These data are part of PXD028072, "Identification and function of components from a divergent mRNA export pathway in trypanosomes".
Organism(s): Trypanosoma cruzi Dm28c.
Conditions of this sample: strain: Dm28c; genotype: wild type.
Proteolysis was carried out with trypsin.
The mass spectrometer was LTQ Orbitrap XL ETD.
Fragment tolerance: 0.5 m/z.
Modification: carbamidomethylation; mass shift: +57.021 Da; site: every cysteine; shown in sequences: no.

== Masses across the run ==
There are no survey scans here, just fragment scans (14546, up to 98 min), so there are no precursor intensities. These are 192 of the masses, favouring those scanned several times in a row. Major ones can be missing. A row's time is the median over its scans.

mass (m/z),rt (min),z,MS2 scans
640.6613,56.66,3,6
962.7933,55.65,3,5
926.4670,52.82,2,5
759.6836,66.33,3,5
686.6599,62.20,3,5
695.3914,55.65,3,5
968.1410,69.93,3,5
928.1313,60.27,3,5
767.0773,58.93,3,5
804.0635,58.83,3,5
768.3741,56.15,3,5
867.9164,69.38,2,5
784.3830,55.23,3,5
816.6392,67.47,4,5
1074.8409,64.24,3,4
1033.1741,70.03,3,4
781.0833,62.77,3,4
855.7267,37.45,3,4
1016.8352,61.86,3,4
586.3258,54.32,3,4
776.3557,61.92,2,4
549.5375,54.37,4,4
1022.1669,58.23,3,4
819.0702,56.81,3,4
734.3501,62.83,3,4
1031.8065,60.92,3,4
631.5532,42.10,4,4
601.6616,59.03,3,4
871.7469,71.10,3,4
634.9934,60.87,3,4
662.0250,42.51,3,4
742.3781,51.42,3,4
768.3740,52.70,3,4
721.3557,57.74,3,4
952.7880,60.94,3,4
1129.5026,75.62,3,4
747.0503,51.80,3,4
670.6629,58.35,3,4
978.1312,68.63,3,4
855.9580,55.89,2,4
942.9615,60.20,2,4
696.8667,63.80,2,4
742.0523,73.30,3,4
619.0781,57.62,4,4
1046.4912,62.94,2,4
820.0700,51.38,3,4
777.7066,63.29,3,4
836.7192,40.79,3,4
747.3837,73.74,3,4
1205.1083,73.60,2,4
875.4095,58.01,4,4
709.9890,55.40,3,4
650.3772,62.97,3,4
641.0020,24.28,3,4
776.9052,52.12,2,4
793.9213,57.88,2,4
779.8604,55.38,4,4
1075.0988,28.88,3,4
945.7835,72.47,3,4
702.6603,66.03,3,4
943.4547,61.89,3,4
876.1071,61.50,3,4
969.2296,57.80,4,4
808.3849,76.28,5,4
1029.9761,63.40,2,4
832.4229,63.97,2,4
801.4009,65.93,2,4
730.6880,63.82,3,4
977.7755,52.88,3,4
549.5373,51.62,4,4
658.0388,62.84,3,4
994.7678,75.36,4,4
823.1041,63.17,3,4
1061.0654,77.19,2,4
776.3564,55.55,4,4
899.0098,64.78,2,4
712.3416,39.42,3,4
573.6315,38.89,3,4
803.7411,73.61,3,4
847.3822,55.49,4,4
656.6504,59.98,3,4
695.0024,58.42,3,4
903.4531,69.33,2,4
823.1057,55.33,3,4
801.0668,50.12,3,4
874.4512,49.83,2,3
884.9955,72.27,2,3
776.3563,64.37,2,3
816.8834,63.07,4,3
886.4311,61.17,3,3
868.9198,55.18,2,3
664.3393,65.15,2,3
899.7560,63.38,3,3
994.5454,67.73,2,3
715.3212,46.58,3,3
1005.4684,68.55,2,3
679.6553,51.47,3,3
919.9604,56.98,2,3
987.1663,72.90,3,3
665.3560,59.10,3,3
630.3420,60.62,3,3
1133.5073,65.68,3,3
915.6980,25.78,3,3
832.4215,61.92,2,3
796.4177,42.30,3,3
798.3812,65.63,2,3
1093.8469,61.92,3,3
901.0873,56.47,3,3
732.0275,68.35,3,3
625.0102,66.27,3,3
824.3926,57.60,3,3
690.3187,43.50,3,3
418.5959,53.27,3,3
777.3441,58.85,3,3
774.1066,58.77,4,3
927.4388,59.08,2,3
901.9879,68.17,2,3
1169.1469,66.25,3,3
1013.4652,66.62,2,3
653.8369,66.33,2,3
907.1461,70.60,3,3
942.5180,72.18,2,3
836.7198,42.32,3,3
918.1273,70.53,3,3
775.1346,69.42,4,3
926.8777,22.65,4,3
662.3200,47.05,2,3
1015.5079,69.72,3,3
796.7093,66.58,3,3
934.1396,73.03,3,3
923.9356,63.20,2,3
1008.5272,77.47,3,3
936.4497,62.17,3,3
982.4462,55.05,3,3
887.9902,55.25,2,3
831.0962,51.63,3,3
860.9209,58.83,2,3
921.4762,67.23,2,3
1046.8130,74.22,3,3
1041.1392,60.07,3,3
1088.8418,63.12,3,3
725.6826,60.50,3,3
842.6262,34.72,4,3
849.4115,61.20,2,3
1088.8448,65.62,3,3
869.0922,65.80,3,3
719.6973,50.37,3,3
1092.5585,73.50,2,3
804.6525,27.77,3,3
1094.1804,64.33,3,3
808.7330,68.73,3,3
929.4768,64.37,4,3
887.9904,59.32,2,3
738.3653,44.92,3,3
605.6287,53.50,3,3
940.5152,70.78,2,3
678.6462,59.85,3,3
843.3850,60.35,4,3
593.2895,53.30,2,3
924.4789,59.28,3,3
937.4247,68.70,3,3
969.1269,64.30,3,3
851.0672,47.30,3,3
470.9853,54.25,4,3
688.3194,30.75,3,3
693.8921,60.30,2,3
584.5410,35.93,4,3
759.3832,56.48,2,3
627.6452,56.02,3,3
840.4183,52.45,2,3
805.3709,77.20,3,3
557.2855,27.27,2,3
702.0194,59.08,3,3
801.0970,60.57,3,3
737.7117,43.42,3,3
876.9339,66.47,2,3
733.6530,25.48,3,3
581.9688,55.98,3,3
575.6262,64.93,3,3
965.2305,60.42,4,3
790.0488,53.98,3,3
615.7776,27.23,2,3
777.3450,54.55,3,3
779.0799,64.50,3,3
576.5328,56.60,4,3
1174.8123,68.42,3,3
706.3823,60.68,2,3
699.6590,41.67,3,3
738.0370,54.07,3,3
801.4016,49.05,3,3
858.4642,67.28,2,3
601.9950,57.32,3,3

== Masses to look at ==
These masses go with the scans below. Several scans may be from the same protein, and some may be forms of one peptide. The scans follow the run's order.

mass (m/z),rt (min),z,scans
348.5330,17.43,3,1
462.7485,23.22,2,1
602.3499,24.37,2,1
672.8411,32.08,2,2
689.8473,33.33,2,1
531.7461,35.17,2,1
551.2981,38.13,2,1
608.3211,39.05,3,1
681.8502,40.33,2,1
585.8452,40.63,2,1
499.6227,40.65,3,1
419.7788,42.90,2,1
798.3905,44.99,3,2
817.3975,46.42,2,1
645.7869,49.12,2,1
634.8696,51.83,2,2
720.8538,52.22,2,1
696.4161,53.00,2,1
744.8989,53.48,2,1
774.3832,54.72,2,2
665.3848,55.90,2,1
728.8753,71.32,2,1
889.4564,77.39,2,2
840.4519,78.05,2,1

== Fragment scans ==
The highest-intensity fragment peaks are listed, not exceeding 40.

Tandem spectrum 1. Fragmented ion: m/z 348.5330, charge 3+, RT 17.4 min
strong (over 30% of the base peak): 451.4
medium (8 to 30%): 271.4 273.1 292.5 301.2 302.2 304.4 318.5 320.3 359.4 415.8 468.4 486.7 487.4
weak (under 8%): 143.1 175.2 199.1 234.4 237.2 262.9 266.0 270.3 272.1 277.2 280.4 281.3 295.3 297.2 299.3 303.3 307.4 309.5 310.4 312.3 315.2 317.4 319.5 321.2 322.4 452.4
Sequence: AAALVKDEAR [95%]
From: Nuclear pore protein (TCDM_08273, V5BCK1)
Annotation:
b2 143.1
y1 175.2
y6^2 359.4
y7^2 415.8
y8^2 451.4
y9^2 486.7

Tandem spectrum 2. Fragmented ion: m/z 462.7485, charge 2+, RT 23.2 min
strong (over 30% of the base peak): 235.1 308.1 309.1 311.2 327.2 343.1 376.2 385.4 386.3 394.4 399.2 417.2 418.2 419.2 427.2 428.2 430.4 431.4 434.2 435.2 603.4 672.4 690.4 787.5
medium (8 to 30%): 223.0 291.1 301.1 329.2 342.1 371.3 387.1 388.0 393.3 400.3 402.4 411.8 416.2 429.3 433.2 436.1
Sequence: HPSLLSDR [80%]
From: Putative microtubule-associated protein (C3747_95g108, A0A2V2WHJ7), if the peptide is right
Annotation:
b2 235.1
y7^2 394.4
y5 603.4
y6 690.4
y7 787.5

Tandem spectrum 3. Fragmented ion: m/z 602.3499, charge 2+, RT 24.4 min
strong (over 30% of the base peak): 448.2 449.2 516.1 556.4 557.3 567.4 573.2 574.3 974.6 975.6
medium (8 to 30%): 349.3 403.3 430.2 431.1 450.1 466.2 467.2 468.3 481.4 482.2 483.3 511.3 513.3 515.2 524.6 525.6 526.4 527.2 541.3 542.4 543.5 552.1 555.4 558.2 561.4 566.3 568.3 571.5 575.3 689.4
Sequence: TKGDQILVTTK [99%]
From: Putative 60S ribosomal protein L28 (C4B63_12g1344c, A0A2V2VQ70)
Annotation:
y3 349.3
y4-18 430.2
y4 448.2
b5-17 513.3
y10^2 552.1
y5 561.4
y9 974.6

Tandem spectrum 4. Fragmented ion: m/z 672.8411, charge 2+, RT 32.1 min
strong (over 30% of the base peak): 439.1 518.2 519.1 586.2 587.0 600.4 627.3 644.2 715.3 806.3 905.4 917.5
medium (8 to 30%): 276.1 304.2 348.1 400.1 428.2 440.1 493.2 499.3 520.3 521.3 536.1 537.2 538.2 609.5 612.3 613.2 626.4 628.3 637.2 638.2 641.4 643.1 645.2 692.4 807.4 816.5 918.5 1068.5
Sequence: TAVGVTTDPGGDVR [90%]
From: Nuclear pore protein (TCDM_08273, V5BCK1)
Annotation:
b5 428.2
y12^2 587.0
y6 600.4
y7 715.3
y8 816.5
y9 917.5
y9+i 918.5

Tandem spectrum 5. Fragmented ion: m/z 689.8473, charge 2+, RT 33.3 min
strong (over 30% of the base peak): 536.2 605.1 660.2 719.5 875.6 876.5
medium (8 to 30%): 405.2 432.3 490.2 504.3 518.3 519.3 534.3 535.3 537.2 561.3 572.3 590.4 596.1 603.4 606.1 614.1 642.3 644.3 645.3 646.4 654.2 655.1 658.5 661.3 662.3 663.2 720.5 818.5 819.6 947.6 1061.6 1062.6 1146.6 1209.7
Sequence: AVM(+15.99)DAGVEASVVSK [99%]
From: Putative 60S ribosomal protein L28 (C4B63_12g1344c, A0A2V2VQ70)
Annotation:
a4 405.2
y4 432.3
b5 504.3
y5 519.3
b6 561.3
y6 590.4
y12^2 605.1
b7-18 642.3
b7 660.2
b7+i 661.3
y7 719.5
y7+i 720.5
y8 818.5
y9 875.6
b10 947.6
y11 1061.6
y11+i 1062.6

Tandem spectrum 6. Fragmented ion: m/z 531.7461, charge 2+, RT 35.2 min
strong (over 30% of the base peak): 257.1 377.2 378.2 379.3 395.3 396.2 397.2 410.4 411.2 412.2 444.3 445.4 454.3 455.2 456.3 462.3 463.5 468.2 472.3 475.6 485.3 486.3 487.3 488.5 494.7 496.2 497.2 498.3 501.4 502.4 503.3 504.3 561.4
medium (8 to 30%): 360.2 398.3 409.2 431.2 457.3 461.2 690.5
Sequence: ADADEVWTR [98%]
From: Putative microtubule-associated protein (C3747_95g108, A0A2V2WHJ7)
Annotation:
y3 462.3
b5 502.4
y4 561.4
y5 690.5

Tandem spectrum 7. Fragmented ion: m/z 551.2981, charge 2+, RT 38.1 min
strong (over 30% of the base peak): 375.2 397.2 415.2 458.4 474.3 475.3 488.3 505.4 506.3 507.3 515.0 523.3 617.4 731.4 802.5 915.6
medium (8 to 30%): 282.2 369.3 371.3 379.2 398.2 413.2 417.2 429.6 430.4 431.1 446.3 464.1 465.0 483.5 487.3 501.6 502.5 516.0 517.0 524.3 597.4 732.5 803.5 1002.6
Sequence: VSLANEIAER [99%]
From: Coatomer subunit beta' (TCDM_07381, V5AUU0)
Annotation:
b3-18 282.2
b4 371.3
y3 375.2
y8^2 458.4
y4 488.3
b6-17 597.4
y5 617.4
y6 731.4
y6+i 732.5
y7 802.5
y7+i 803.5
y8 915.6
y9 1002.6

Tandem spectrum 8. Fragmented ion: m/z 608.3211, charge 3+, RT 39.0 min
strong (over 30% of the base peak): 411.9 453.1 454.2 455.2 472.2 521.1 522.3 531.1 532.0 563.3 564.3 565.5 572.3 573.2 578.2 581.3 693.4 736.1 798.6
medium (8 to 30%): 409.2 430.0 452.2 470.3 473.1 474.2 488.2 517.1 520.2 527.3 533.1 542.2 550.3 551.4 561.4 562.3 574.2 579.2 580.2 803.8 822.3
Sequence: none found

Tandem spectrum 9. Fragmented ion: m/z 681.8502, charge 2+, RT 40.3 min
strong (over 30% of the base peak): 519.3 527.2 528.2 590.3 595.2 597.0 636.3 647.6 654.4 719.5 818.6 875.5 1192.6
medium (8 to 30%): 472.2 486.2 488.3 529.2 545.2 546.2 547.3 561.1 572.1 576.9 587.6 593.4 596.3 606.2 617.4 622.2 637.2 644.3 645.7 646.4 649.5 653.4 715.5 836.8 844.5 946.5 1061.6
Compared with scan 5, this peptide measures about 15.99 Da lighter. Recurring here: that scan's y5, y6, y7, y8, y9 and y11. Moved by the same mass, divided by the ion's charge: scan 5's b5 to 488.3, b6 to 545.2, b7 to 644.3, y12^2 to 597.0.
Sequence: AVMDAGVEASVVSK [99%]
From: Putative 60S ribosomal protein L28 (C4B63_12g1344c, A0A2V2VQ70)
Annotation:
b5 488.3
y5 519.3
b6-18 527.2
b6 545.2
y6 590.3
y12^2 597.0
b7 644.3
y13^2 646.4
y7 719.5
y8 818.6
b9 844.5
y9 875.5
y10 946.5
y11 1061.6
y12 1192.6

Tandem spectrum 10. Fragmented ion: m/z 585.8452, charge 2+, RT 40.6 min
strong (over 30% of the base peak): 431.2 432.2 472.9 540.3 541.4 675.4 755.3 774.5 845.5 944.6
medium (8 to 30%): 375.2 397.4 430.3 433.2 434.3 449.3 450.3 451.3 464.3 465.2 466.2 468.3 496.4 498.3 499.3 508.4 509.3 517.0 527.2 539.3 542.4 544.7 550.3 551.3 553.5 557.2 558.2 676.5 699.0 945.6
Sequence: ILVAVGNEVTR [99%]
From: Coatomer subunit beta' (TCDM_07381, V5AUU0)
Annotation:
y3 375.2
b4 397.4
y9^2 472.9
b5 496.4
b6 553.5
y6 675.4
y6+i 676.5
y7 774.5
y8 845.5
y9 944.6
y9+i 945.6

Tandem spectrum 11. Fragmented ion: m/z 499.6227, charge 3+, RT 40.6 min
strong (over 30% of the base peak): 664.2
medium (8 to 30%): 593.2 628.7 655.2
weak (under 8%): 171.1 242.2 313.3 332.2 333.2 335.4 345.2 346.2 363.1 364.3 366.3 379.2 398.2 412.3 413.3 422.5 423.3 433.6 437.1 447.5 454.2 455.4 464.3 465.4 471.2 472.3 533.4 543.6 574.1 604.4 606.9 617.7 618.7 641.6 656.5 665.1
Sequence: AVAAVRPDLASIASR [99%]
From: Putative 60S ribosomal protein L28 (C4B63_12g1344c, A0A2V2VQ70)
Annotation:
b2 171.1
b3 242.2
b4 313.3
b9^2 447.5
y9^2 465.4
y5 533.4
y10^2 543.6
y11^2 593.2
y12^2 628.7
y13-18^2 655.2
y13^2 664.2

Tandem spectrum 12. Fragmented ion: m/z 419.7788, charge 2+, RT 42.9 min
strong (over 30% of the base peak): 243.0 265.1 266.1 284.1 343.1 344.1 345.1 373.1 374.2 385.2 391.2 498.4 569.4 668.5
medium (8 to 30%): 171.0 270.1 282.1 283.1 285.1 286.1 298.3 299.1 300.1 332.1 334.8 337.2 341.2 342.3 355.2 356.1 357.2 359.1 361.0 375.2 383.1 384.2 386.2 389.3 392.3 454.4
Sequence: VAVALLPR [95%]
From: Coatomer subunit beta' (TCDM_07381, V5AUU0)
Annotation:
b2 171.0
b3 270.1
y6^2 334.8
b4 341.2
y3 385.2
b5 454.4
y4 498.4
y5 569.4
y6 668.5

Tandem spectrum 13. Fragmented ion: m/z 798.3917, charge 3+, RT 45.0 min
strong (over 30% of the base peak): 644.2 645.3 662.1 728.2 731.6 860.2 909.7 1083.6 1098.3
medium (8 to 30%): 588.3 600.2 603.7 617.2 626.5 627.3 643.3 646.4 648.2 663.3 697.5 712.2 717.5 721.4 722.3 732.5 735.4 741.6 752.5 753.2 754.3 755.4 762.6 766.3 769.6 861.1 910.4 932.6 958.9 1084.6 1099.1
Sequence: VVYDVVTRPPNYENELNDEK [90%]
From: Dynein heavy chain (TCDM_06634, V5AWC6)
Annotation:
y12^2 731.6
y14^2 860.2
y15^2 909.7
b8 932.6
y16^2 958.9
y18^2 1098.3

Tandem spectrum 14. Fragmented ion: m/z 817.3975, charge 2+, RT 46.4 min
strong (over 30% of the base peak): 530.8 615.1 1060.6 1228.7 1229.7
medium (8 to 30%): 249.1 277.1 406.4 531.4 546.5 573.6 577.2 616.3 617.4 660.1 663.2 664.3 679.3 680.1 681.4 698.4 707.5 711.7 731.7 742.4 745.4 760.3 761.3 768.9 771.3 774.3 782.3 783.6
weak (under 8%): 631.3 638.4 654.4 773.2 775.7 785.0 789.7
Sequence: IYEPAPSMEALQER [90%]
From: Dynein heavy chain (TCDM_06634, V5AWC6)
Annotation:
a2 249.1
b2 277.1
b3 406.4
y9^2 530.8
y11^2 615.1
y5 616.3
b6-17 654.4
y12^2 679.3
y6 745.4
y9 1060.6
y11 1228.7
y11+i 1229.7

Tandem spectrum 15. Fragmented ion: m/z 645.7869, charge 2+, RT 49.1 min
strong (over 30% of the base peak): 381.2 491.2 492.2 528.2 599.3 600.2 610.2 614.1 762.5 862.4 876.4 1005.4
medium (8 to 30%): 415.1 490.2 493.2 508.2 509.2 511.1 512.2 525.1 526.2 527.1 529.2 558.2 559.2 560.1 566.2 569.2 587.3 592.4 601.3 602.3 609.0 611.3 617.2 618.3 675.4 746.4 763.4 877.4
Sequence: unassigned

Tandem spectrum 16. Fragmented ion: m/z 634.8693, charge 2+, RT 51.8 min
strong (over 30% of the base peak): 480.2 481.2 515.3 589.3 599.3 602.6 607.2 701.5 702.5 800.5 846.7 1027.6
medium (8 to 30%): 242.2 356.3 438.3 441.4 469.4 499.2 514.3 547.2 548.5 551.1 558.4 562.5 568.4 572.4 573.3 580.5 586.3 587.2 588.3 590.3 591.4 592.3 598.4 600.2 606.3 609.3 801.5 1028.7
Sequence: LQNLVDANLLR [99%]
From: Dynein heavy chain (TCDM_06634, V5AWC6)
Annotation:
b2 242.2
b3 356.3
a4 441.4
b4 469.4
y9^2 514.3
y4 515.3
b5 568.4
y5 586.3
y6 701.5
y6+i 702.5
y7 800.5
y7+i 801.5
y9 1027.6
y9+i 1028.7

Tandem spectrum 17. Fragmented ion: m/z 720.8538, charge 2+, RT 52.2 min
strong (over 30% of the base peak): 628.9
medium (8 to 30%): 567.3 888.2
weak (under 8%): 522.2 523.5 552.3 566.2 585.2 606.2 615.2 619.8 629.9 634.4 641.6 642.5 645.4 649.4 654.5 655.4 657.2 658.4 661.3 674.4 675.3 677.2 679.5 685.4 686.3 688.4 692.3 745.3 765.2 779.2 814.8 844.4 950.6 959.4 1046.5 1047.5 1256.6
Sequence: ALPLSDEYFETR [98%]
From: Calpain-like cysteine peptidase (TCDM_07700, V5D9Y2)
Annotation:
y4 552.3
y10^2 628.9
y6 844.4
y7 959.4
y8 1046.5
y8+i 1047.5
y10 1256.6

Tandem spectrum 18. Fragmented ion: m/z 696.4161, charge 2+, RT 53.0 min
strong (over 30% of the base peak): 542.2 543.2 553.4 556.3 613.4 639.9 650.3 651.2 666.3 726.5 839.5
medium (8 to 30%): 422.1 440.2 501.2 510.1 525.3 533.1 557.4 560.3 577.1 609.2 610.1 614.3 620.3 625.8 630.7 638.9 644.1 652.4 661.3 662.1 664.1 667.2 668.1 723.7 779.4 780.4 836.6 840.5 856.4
Sequence: IPTGALLLGPPGTGK [90%]
From: ATP-dependent zinc metallopeptidase (TCDM_10143, V5B3P7)
Annotation:
b5 440.2
a6 525.3
b6 553.4
y6 556.3
y6+i 557.4
y7 613.4
y7+i 614.3
y14^2 639.9
b7 666.3
y8 726.5
b9 836.6
y9 839.5
y9+i 840.5

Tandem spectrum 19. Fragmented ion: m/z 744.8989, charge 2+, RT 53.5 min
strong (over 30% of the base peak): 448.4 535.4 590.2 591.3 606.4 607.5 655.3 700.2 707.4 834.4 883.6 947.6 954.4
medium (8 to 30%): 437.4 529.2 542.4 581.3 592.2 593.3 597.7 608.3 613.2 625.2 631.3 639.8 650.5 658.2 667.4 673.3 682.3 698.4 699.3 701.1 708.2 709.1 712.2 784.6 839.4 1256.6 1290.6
Sequence: VVDEVIDIASSSVR [90%]
From: Dynein heavy chain (TCDM_06634, V5AWC6)
Annotation:
y4 448.4
y5 535.4
b5 542.4
y6 606.4
y6+i 607.5
b6 655.3
y8 834.4
b8 883.6
y9 947.6
b9 954.4
y12 1290.6

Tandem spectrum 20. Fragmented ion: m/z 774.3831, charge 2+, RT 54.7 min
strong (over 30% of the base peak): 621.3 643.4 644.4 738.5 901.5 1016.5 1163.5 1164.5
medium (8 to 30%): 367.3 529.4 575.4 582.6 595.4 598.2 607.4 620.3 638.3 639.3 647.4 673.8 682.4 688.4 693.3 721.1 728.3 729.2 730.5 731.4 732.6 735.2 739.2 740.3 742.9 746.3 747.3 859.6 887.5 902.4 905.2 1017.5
Sequence: IASLFDEEPELER [90%]
From: Calpain-like cysteine peptidase (TCDM_07700, V5D9Y2)
Annotation:
b4-18 367.3
y9^2 582.6
y5 643.4
y5+i 644.4
b6 647.4
y11^2 682.4
b8-18 887.5
y7 901.5
y7+i 902.4
y8 1016.5
y8+i 1017.5
y9 1163.5
y9+i 1164.5

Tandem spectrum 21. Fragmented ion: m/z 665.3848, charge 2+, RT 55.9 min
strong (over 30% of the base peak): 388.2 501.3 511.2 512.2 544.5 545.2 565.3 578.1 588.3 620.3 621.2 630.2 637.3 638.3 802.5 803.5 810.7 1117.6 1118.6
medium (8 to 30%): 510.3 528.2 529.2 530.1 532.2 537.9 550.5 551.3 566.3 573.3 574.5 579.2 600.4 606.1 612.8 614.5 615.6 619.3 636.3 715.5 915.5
Sequence: VLSDISDVILQK [99%]
From: ER membrane protein complex subunit 1 (C3747_29g244, A0A2V2X3Q4)
Annotation:
y3 388.2
y4 501.3
b5-18 510.3
b5 528.2
y10-18^2 550.5
y5 600.4
y6 715.5
y7 802.5
y7+i 803.5
y8 915.5
y10 1117.6
y10+i 1118.6

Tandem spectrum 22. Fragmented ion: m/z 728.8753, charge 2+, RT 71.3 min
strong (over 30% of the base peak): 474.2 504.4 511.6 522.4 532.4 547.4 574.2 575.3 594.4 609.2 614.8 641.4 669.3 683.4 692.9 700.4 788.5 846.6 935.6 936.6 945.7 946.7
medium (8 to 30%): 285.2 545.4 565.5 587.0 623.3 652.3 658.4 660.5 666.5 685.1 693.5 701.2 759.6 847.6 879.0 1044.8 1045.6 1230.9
Sequence: (-17.03)-QPLSIFAGQEIDR [90%]
From: Dynein heavy chain (TCDM_06634, V5AWC6)
Annotation:
b5-18 504.4
b5 522.4
y4 532.4
b6-17 652.3
y5 660.5
b6 669.3
y7 788.5
y8 935.6
y8+i 936.6

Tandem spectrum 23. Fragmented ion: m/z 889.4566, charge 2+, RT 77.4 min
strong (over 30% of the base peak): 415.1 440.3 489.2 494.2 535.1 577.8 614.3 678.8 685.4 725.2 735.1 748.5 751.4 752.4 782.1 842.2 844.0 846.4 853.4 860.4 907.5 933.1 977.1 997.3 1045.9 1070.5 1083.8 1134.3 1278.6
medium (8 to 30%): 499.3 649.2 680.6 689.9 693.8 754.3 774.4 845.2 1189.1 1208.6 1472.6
Sequence: (-17.03)-QAILDALGAAADANPDIR [90%]
From: Importin 1 (TCDM_03362, V5BTG7)
Annotation:
y5 614.3
y6 or y14^2 685.4
b10 907.5
y11 1070.5
b14 1278.6
b16-18 1472.6

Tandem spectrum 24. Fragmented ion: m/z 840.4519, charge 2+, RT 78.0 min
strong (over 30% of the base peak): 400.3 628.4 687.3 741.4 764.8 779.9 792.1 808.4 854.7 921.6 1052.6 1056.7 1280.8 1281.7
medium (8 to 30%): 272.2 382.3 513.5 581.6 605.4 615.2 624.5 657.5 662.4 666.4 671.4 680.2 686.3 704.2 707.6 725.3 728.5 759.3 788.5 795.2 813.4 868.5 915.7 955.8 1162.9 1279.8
Sequence: (-17.03)-QAQEALTTILDIQPR [99%]
From: Dynein heavy chain (TCDM_06634, V5AWC6)
Annotation:
y2 272.2
y3-18 382.3
y3 400.3
y4 513.5
b6 624.5
y5 628.4
b7 725.3
y6 741.4
b8-18 808.4
y7 854.7
b9-18 921.6
y8 955.8
b10 1052.6
y9 1056.7
b12 1280.8
b12+i 1281.7

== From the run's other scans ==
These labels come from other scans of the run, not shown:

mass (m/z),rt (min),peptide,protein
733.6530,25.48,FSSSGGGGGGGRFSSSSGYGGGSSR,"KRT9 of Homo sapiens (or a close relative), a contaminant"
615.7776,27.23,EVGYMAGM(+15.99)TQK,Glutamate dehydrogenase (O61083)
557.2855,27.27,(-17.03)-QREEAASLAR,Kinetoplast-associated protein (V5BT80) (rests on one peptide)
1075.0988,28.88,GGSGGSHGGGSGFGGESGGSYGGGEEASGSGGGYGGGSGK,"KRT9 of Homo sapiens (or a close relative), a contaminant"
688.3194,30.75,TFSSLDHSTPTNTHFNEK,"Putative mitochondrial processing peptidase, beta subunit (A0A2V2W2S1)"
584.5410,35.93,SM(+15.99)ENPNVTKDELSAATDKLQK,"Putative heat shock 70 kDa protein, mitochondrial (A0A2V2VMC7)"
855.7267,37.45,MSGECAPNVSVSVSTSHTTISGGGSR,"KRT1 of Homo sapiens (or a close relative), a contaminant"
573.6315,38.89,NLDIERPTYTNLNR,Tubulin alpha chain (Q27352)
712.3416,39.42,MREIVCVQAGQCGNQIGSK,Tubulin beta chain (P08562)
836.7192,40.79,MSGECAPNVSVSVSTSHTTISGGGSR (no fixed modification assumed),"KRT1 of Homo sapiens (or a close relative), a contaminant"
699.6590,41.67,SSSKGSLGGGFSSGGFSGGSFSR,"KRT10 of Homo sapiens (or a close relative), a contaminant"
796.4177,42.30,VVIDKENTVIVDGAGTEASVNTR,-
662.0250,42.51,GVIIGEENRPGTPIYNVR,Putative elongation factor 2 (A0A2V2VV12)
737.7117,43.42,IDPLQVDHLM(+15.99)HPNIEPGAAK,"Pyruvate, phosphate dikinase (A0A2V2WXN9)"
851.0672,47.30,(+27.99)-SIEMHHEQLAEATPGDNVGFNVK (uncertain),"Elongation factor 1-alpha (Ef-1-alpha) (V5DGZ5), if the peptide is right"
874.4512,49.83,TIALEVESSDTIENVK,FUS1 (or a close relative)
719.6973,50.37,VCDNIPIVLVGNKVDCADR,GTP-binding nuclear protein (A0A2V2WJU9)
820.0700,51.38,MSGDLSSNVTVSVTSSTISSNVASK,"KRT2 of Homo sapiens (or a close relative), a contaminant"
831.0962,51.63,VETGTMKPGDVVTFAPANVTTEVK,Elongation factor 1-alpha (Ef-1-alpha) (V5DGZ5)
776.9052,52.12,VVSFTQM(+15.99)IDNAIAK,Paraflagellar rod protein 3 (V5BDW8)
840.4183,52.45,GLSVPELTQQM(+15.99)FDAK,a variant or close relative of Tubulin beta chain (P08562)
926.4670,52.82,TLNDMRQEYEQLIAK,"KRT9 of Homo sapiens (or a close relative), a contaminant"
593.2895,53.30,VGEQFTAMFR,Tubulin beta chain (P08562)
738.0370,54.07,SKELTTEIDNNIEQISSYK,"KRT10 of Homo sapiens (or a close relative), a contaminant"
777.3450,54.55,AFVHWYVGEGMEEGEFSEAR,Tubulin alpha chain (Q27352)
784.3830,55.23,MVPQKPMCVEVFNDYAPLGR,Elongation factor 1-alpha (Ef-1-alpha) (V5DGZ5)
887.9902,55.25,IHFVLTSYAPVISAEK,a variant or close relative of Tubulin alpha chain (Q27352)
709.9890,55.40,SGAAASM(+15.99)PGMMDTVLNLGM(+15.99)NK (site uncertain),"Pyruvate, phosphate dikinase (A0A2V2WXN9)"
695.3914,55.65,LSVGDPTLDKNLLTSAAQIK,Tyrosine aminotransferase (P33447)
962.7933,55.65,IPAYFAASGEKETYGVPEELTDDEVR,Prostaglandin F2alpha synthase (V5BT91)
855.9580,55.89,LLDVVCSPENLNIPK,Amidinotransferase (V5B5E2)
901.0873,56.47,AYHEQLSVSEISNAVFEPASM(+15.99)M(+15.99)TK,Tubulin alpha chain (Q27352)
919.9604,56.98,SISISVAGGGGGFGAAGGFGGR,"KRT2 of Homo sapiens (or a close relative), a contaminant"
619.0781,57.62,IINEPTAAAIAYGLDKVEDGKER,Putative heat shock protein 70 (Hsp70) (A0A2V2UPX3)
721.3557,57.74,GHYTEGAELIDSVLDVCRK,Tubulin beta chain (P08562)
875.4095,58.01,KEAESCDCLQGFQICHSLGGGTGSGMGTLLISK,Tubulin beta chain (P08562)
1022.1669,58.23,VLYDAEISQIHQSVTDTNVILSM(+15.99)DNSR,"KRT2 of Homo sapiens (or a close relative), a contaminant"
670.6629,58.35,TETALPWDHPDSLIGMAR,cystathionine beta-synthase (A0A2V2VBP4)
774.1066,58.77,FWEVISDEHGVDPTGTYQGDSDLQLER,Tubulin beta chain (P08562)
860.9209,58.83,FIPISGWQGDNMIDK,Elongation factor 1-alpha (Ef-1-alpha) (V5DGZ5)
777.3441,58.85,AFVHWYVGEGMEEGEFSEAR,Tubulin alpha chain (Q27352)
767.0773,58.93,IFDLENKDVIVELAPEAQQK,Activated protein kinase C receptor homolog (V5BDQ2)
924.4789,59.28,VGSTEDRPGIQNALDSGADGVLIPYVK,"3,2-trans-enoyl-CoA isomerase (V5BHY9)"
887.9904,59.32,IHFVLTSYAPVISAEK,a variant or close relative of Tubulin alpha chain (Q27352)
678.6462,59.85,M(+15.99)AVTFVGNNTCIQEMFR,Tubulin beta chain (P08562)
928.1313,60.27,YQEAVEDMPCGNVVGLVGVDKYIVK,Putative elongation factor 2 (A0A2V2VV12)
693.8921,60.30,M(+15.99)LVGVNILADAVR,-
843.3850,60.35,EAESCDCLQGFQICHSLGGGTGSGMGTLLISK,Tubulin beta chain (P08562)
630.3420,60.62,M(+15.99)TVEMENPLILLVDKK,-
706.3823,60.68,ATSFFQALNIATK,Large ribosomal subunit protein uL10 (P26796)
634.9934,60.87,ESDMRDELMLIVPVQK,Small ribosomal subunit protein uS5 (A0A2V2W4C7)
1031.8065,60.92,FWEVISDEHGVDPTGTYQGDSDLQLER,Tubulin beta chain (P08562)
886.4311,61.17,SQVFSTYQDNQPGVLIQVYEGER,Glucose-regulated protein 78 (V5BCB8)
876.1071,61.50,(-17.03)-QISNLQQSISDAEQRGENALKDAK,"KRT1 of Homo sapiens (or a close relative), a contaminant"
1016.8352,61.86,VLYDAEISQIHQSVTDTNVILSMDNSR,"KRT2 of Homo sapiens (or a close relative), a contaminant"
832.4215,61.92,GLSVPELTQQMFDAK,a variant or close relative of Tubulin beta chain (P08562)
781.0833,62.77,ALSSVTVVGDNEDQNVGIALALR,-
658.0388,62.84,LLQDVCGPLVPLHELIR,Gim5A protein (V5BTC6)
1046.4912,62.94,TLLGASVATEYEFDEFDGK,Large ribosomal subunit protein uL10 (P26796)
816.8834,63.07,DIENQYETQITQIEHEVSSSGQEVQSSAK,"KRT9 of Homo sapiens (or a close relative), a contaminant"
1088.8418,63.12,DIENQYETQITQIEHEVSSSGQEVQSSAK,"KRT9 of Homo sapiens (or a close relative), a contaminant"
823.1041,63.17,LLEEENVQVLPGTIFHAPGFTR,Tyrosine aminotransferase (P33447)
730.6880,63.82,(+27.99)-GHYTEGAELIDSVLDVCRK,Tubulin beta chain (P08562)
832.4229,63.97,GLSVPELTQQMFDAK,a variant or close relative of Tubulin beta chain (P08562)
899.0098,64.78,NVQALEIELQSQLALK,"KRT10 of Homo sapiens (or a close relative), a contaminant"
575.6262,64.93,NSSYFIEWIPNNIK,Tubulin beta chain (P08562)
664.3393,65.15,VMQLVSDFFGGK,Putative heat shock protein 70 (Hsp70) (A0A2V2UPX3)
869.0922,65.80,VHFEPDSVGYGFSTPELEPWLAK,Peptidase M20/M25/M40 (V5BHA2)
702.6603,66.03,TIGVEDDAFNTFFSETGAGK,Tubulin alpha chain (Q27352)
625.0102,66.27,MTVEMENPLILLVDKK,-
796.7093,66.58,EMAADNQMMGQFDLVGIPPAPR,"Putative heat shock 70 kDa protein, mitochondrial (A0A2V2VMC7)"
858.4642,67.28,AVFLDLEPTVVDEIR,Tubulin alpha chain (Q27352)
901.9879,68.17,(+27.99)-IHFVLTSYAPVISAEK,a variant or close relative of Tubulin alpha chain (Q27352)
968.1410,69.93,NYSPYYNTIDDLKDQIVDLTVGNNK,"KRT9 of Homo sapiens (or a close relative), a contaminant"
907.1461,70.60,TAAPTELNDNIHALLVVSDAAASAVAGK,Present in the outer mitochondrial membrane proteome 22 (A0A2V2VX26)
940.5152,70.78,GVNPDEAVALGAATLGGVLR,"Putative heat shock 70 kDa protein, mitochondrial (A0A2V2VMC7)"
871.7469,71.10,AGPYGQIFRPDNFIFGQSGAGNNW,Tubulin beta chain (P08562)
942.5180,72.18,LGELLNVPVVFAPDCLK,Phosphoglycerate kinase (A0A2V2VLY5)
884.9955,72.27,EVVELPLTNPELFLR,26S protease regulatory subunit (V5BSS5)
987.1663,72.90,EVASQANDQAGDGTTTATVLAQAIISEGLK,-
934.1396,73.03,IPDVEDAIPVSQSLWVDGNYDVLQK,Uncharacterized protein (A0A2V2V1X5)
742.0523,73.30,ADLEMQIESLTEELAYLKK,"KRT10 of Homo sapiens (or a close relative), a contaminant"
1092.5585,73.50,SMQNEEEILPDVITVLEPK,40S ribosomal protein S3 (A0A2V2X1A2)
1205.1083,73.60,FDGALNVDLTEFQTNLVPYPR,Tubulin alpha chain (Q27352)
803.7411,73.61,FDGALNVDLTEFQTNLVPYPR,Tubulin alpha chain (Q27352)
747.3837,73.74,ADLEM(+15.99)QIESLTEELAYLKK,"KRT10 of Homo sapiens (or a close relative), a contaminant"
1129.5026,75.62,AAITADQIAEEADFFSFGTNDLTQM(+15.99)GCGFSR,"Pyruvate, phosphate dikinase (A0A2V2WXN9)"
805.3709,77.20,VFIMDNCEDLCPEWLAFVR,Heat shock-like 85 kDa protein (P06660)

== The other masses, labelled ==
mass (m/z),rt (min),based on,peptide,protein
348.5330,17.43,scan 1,AAALVKDEAR,Nuclear pore protein (V5BCK1)
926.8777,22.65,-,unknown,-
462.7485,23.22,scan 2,HPSLLSDR (uncertain),"Putative microtubule-associated protein (A0A2V2WHJ7), if the peptide is right"
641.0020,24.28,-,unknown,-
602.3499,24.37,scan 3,TKGDQILVTTK,Putative 60S ribosomal protein L28 (A0A2V2VQ70)
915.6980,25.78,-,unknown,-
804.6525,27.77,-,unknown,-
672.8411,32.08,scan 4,TAVGVTTDPGGDVR,Nuclear pore protein (V5BCK1)
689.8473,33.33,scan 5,AVM(+15.99)DAGVEASVVSK,Putative 60S ribosomal protein L28 (A0A2V2VQ70)
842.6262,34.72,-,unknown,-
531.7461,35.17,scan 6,ADADEVWTR,Putative microtubule-associated protein (A0A2V2WHJ7)
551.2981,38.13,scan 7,VSLANEIAER,Coatomer subunit beta' (V5AUU0)
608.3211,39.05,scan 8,unknown,-
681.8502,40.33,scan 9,AVMDAGVEASVVSK,Putative 60S ribosomal protein L28 (A0A2V2VQ70)
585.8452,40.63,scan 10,ILVAVGNEVTR,Coatomer subunit beta' (V5AUU0)
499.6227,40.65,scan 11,AVAAVRPDLASIASR,Putative 60S ribosomal protein L28 (A0A2V2VQ70)
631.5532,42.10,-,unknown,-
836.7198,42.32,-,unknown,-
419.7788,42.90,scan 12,VAVALLPR,Coatomer subunit beta' (V5AUU0)
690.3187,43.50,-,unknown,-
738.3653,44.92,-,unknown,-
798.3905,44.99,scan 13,VVYDVVTRPPNYENELNDEK,Dynein heavy chain (V5AWC6)
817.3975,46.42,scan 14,IYEPAPSMEALQER,Dynein heavy chain (V5AWC6)
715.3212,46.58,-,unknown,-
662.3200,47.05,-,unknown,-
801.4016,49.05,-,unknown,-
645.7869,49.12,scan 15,unknown,-
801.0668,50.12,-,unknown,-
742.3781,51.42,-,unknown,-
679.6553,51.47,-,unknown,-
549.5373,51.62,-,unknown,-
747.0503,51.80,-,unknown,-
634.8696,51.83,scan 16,LQNLVDANLLR,Dynein heavy chain (V5AWC6)
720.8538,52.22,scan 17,ALPLSDEYFETR,Calpain-like cysteine peptidase (V5D9Y2)
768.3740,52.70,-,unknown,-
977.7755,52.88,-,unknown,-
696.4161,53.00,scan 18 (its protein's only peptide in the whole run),IPTGALLLGPPGTGK,ATP-dependent zinc metallopeptidase (V5B3P7) (rests on one peptide)
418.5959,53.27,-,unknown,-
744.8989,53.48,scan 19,VVDEVIDIASSSVR,Dynein heavy chain (V5AWC6)
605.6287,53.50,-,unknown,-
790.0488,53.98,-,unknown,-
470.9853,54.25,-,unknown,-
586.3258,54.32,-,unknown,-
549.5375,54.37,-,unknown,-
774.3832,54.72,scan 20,IASLFDEEPELER,Calpain-like cysteine peptidase (V5D9Y2)
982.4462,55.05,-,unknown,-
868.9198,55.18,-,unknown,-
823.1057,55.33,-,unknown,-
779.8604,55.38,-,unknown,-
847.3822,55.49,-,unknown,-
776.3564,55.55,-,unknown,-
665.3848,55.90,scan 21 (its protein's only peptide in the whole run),VLSDISDVILQK,ER membrane protein complex subunit 1 (A0A2V2X3Q4) (rests on one peptide)
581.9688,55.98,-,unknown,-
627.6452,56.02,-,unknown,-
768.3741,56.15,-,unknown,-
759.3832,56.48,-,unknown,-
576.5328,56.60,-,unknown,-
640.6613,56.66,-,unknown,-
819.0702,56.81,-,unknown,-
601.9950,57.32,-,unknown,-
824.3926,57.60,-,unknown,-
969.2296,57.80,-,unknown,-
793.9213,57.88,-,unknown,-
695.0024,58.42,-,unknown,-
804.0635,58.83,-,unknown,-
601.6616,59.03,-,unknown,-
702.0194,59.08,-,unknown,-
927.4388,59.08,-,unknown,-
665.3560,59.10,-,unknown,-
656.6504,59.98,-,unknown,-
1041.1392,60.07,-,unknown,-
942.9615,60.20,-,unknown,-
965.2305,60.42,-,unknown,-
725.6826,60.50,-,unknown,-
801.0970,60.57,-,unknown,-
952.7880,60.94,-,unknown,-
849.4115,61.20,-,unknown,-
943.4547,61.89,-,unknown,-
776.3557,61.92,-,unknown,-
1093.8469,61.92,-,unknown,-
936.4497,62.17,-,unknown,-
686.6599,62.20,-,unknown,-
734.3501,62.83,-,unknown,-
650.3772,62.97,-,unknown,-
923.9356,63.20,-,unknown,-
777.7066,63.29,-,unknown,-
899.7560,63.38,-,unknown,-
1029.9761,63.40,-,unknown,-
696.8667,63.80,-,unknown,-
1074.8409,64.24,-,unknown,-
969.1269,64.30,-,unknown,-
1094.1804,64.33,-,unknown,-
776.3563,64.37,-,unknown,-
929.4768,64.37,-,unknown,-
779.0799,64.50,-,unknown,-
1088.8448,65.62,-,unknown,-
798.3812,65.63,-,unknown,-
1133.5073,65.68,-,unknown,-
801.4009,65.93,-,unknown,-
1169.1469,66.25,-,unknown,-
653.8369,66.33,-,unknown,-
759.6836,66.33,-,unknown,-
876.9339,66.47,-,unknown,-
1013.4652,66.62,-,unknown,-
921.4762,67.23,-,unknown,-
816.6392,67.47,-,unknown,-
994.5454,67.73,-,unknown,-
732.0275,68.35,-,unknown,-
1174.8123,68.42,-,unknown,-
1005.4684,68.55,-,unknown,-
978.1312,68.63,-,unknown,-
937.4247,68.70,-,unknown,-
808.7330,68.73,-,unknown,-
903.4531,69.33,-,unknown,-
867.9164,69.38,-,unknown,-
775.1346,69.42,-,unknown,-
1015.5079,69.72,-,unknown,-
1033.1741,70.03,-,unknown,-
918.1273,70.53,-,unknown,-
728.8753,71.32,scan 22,(-17.03)-QPLSIFAGQEIDR,Dynein heavy chain (V5AWC6)
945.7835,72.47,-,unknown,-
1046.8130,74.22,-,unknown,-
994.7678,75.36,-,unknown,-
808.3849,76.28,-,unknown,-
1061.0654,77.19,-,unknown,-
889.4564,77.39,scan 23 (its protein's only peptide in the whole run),(-17.03)-QAILDALGAAADANPDIR,Importin 1 (V5BTG7) (rests on one peptide)
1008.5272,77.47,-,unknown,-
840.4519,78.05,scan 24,(-17.03)-QAQEALTTILDIQPR,Dynein heavy chain (V5AWC6)

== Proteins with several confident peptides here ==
- Scans 1 and 4: 2 peptides of Nuclear pore protein (TCDM_08273, V5BCK1). These scans cover residues 20-33 and 674-683 of its 861 residues.
- Scans 3, 5, 9 and 11: 3 peptides of Putative 60S ribosomal protein L28 (C4B63_12g1344c, A0A2V2VQ70). These scans cover residues 55-65 and 80-108 of its 146 residues.
- Scans 7, 10 and 12: 3 peptides of Coatomer subunit beta' (TCDM_07381, V5AUU0). These scans cover residues 318-328, 657-666 and 778-785 of its 909 residues.
- Scans 13, 14, 16, 19, 22 and 24: 6 peptides of Dynein heavy chain (TCDM_06634, V5AWC6). These scans cover residues 232-251, 1406-1430, 2839-2852, 4314-4328 and 4369-4381 of its 4635 residues.
- Scans 17 and 20: 2 peptides of Calpain-like cysteine peptidase (TCDM_07700, V5D9Y2). These scans cover residues 240-251 and 512-524 of its 850 residues.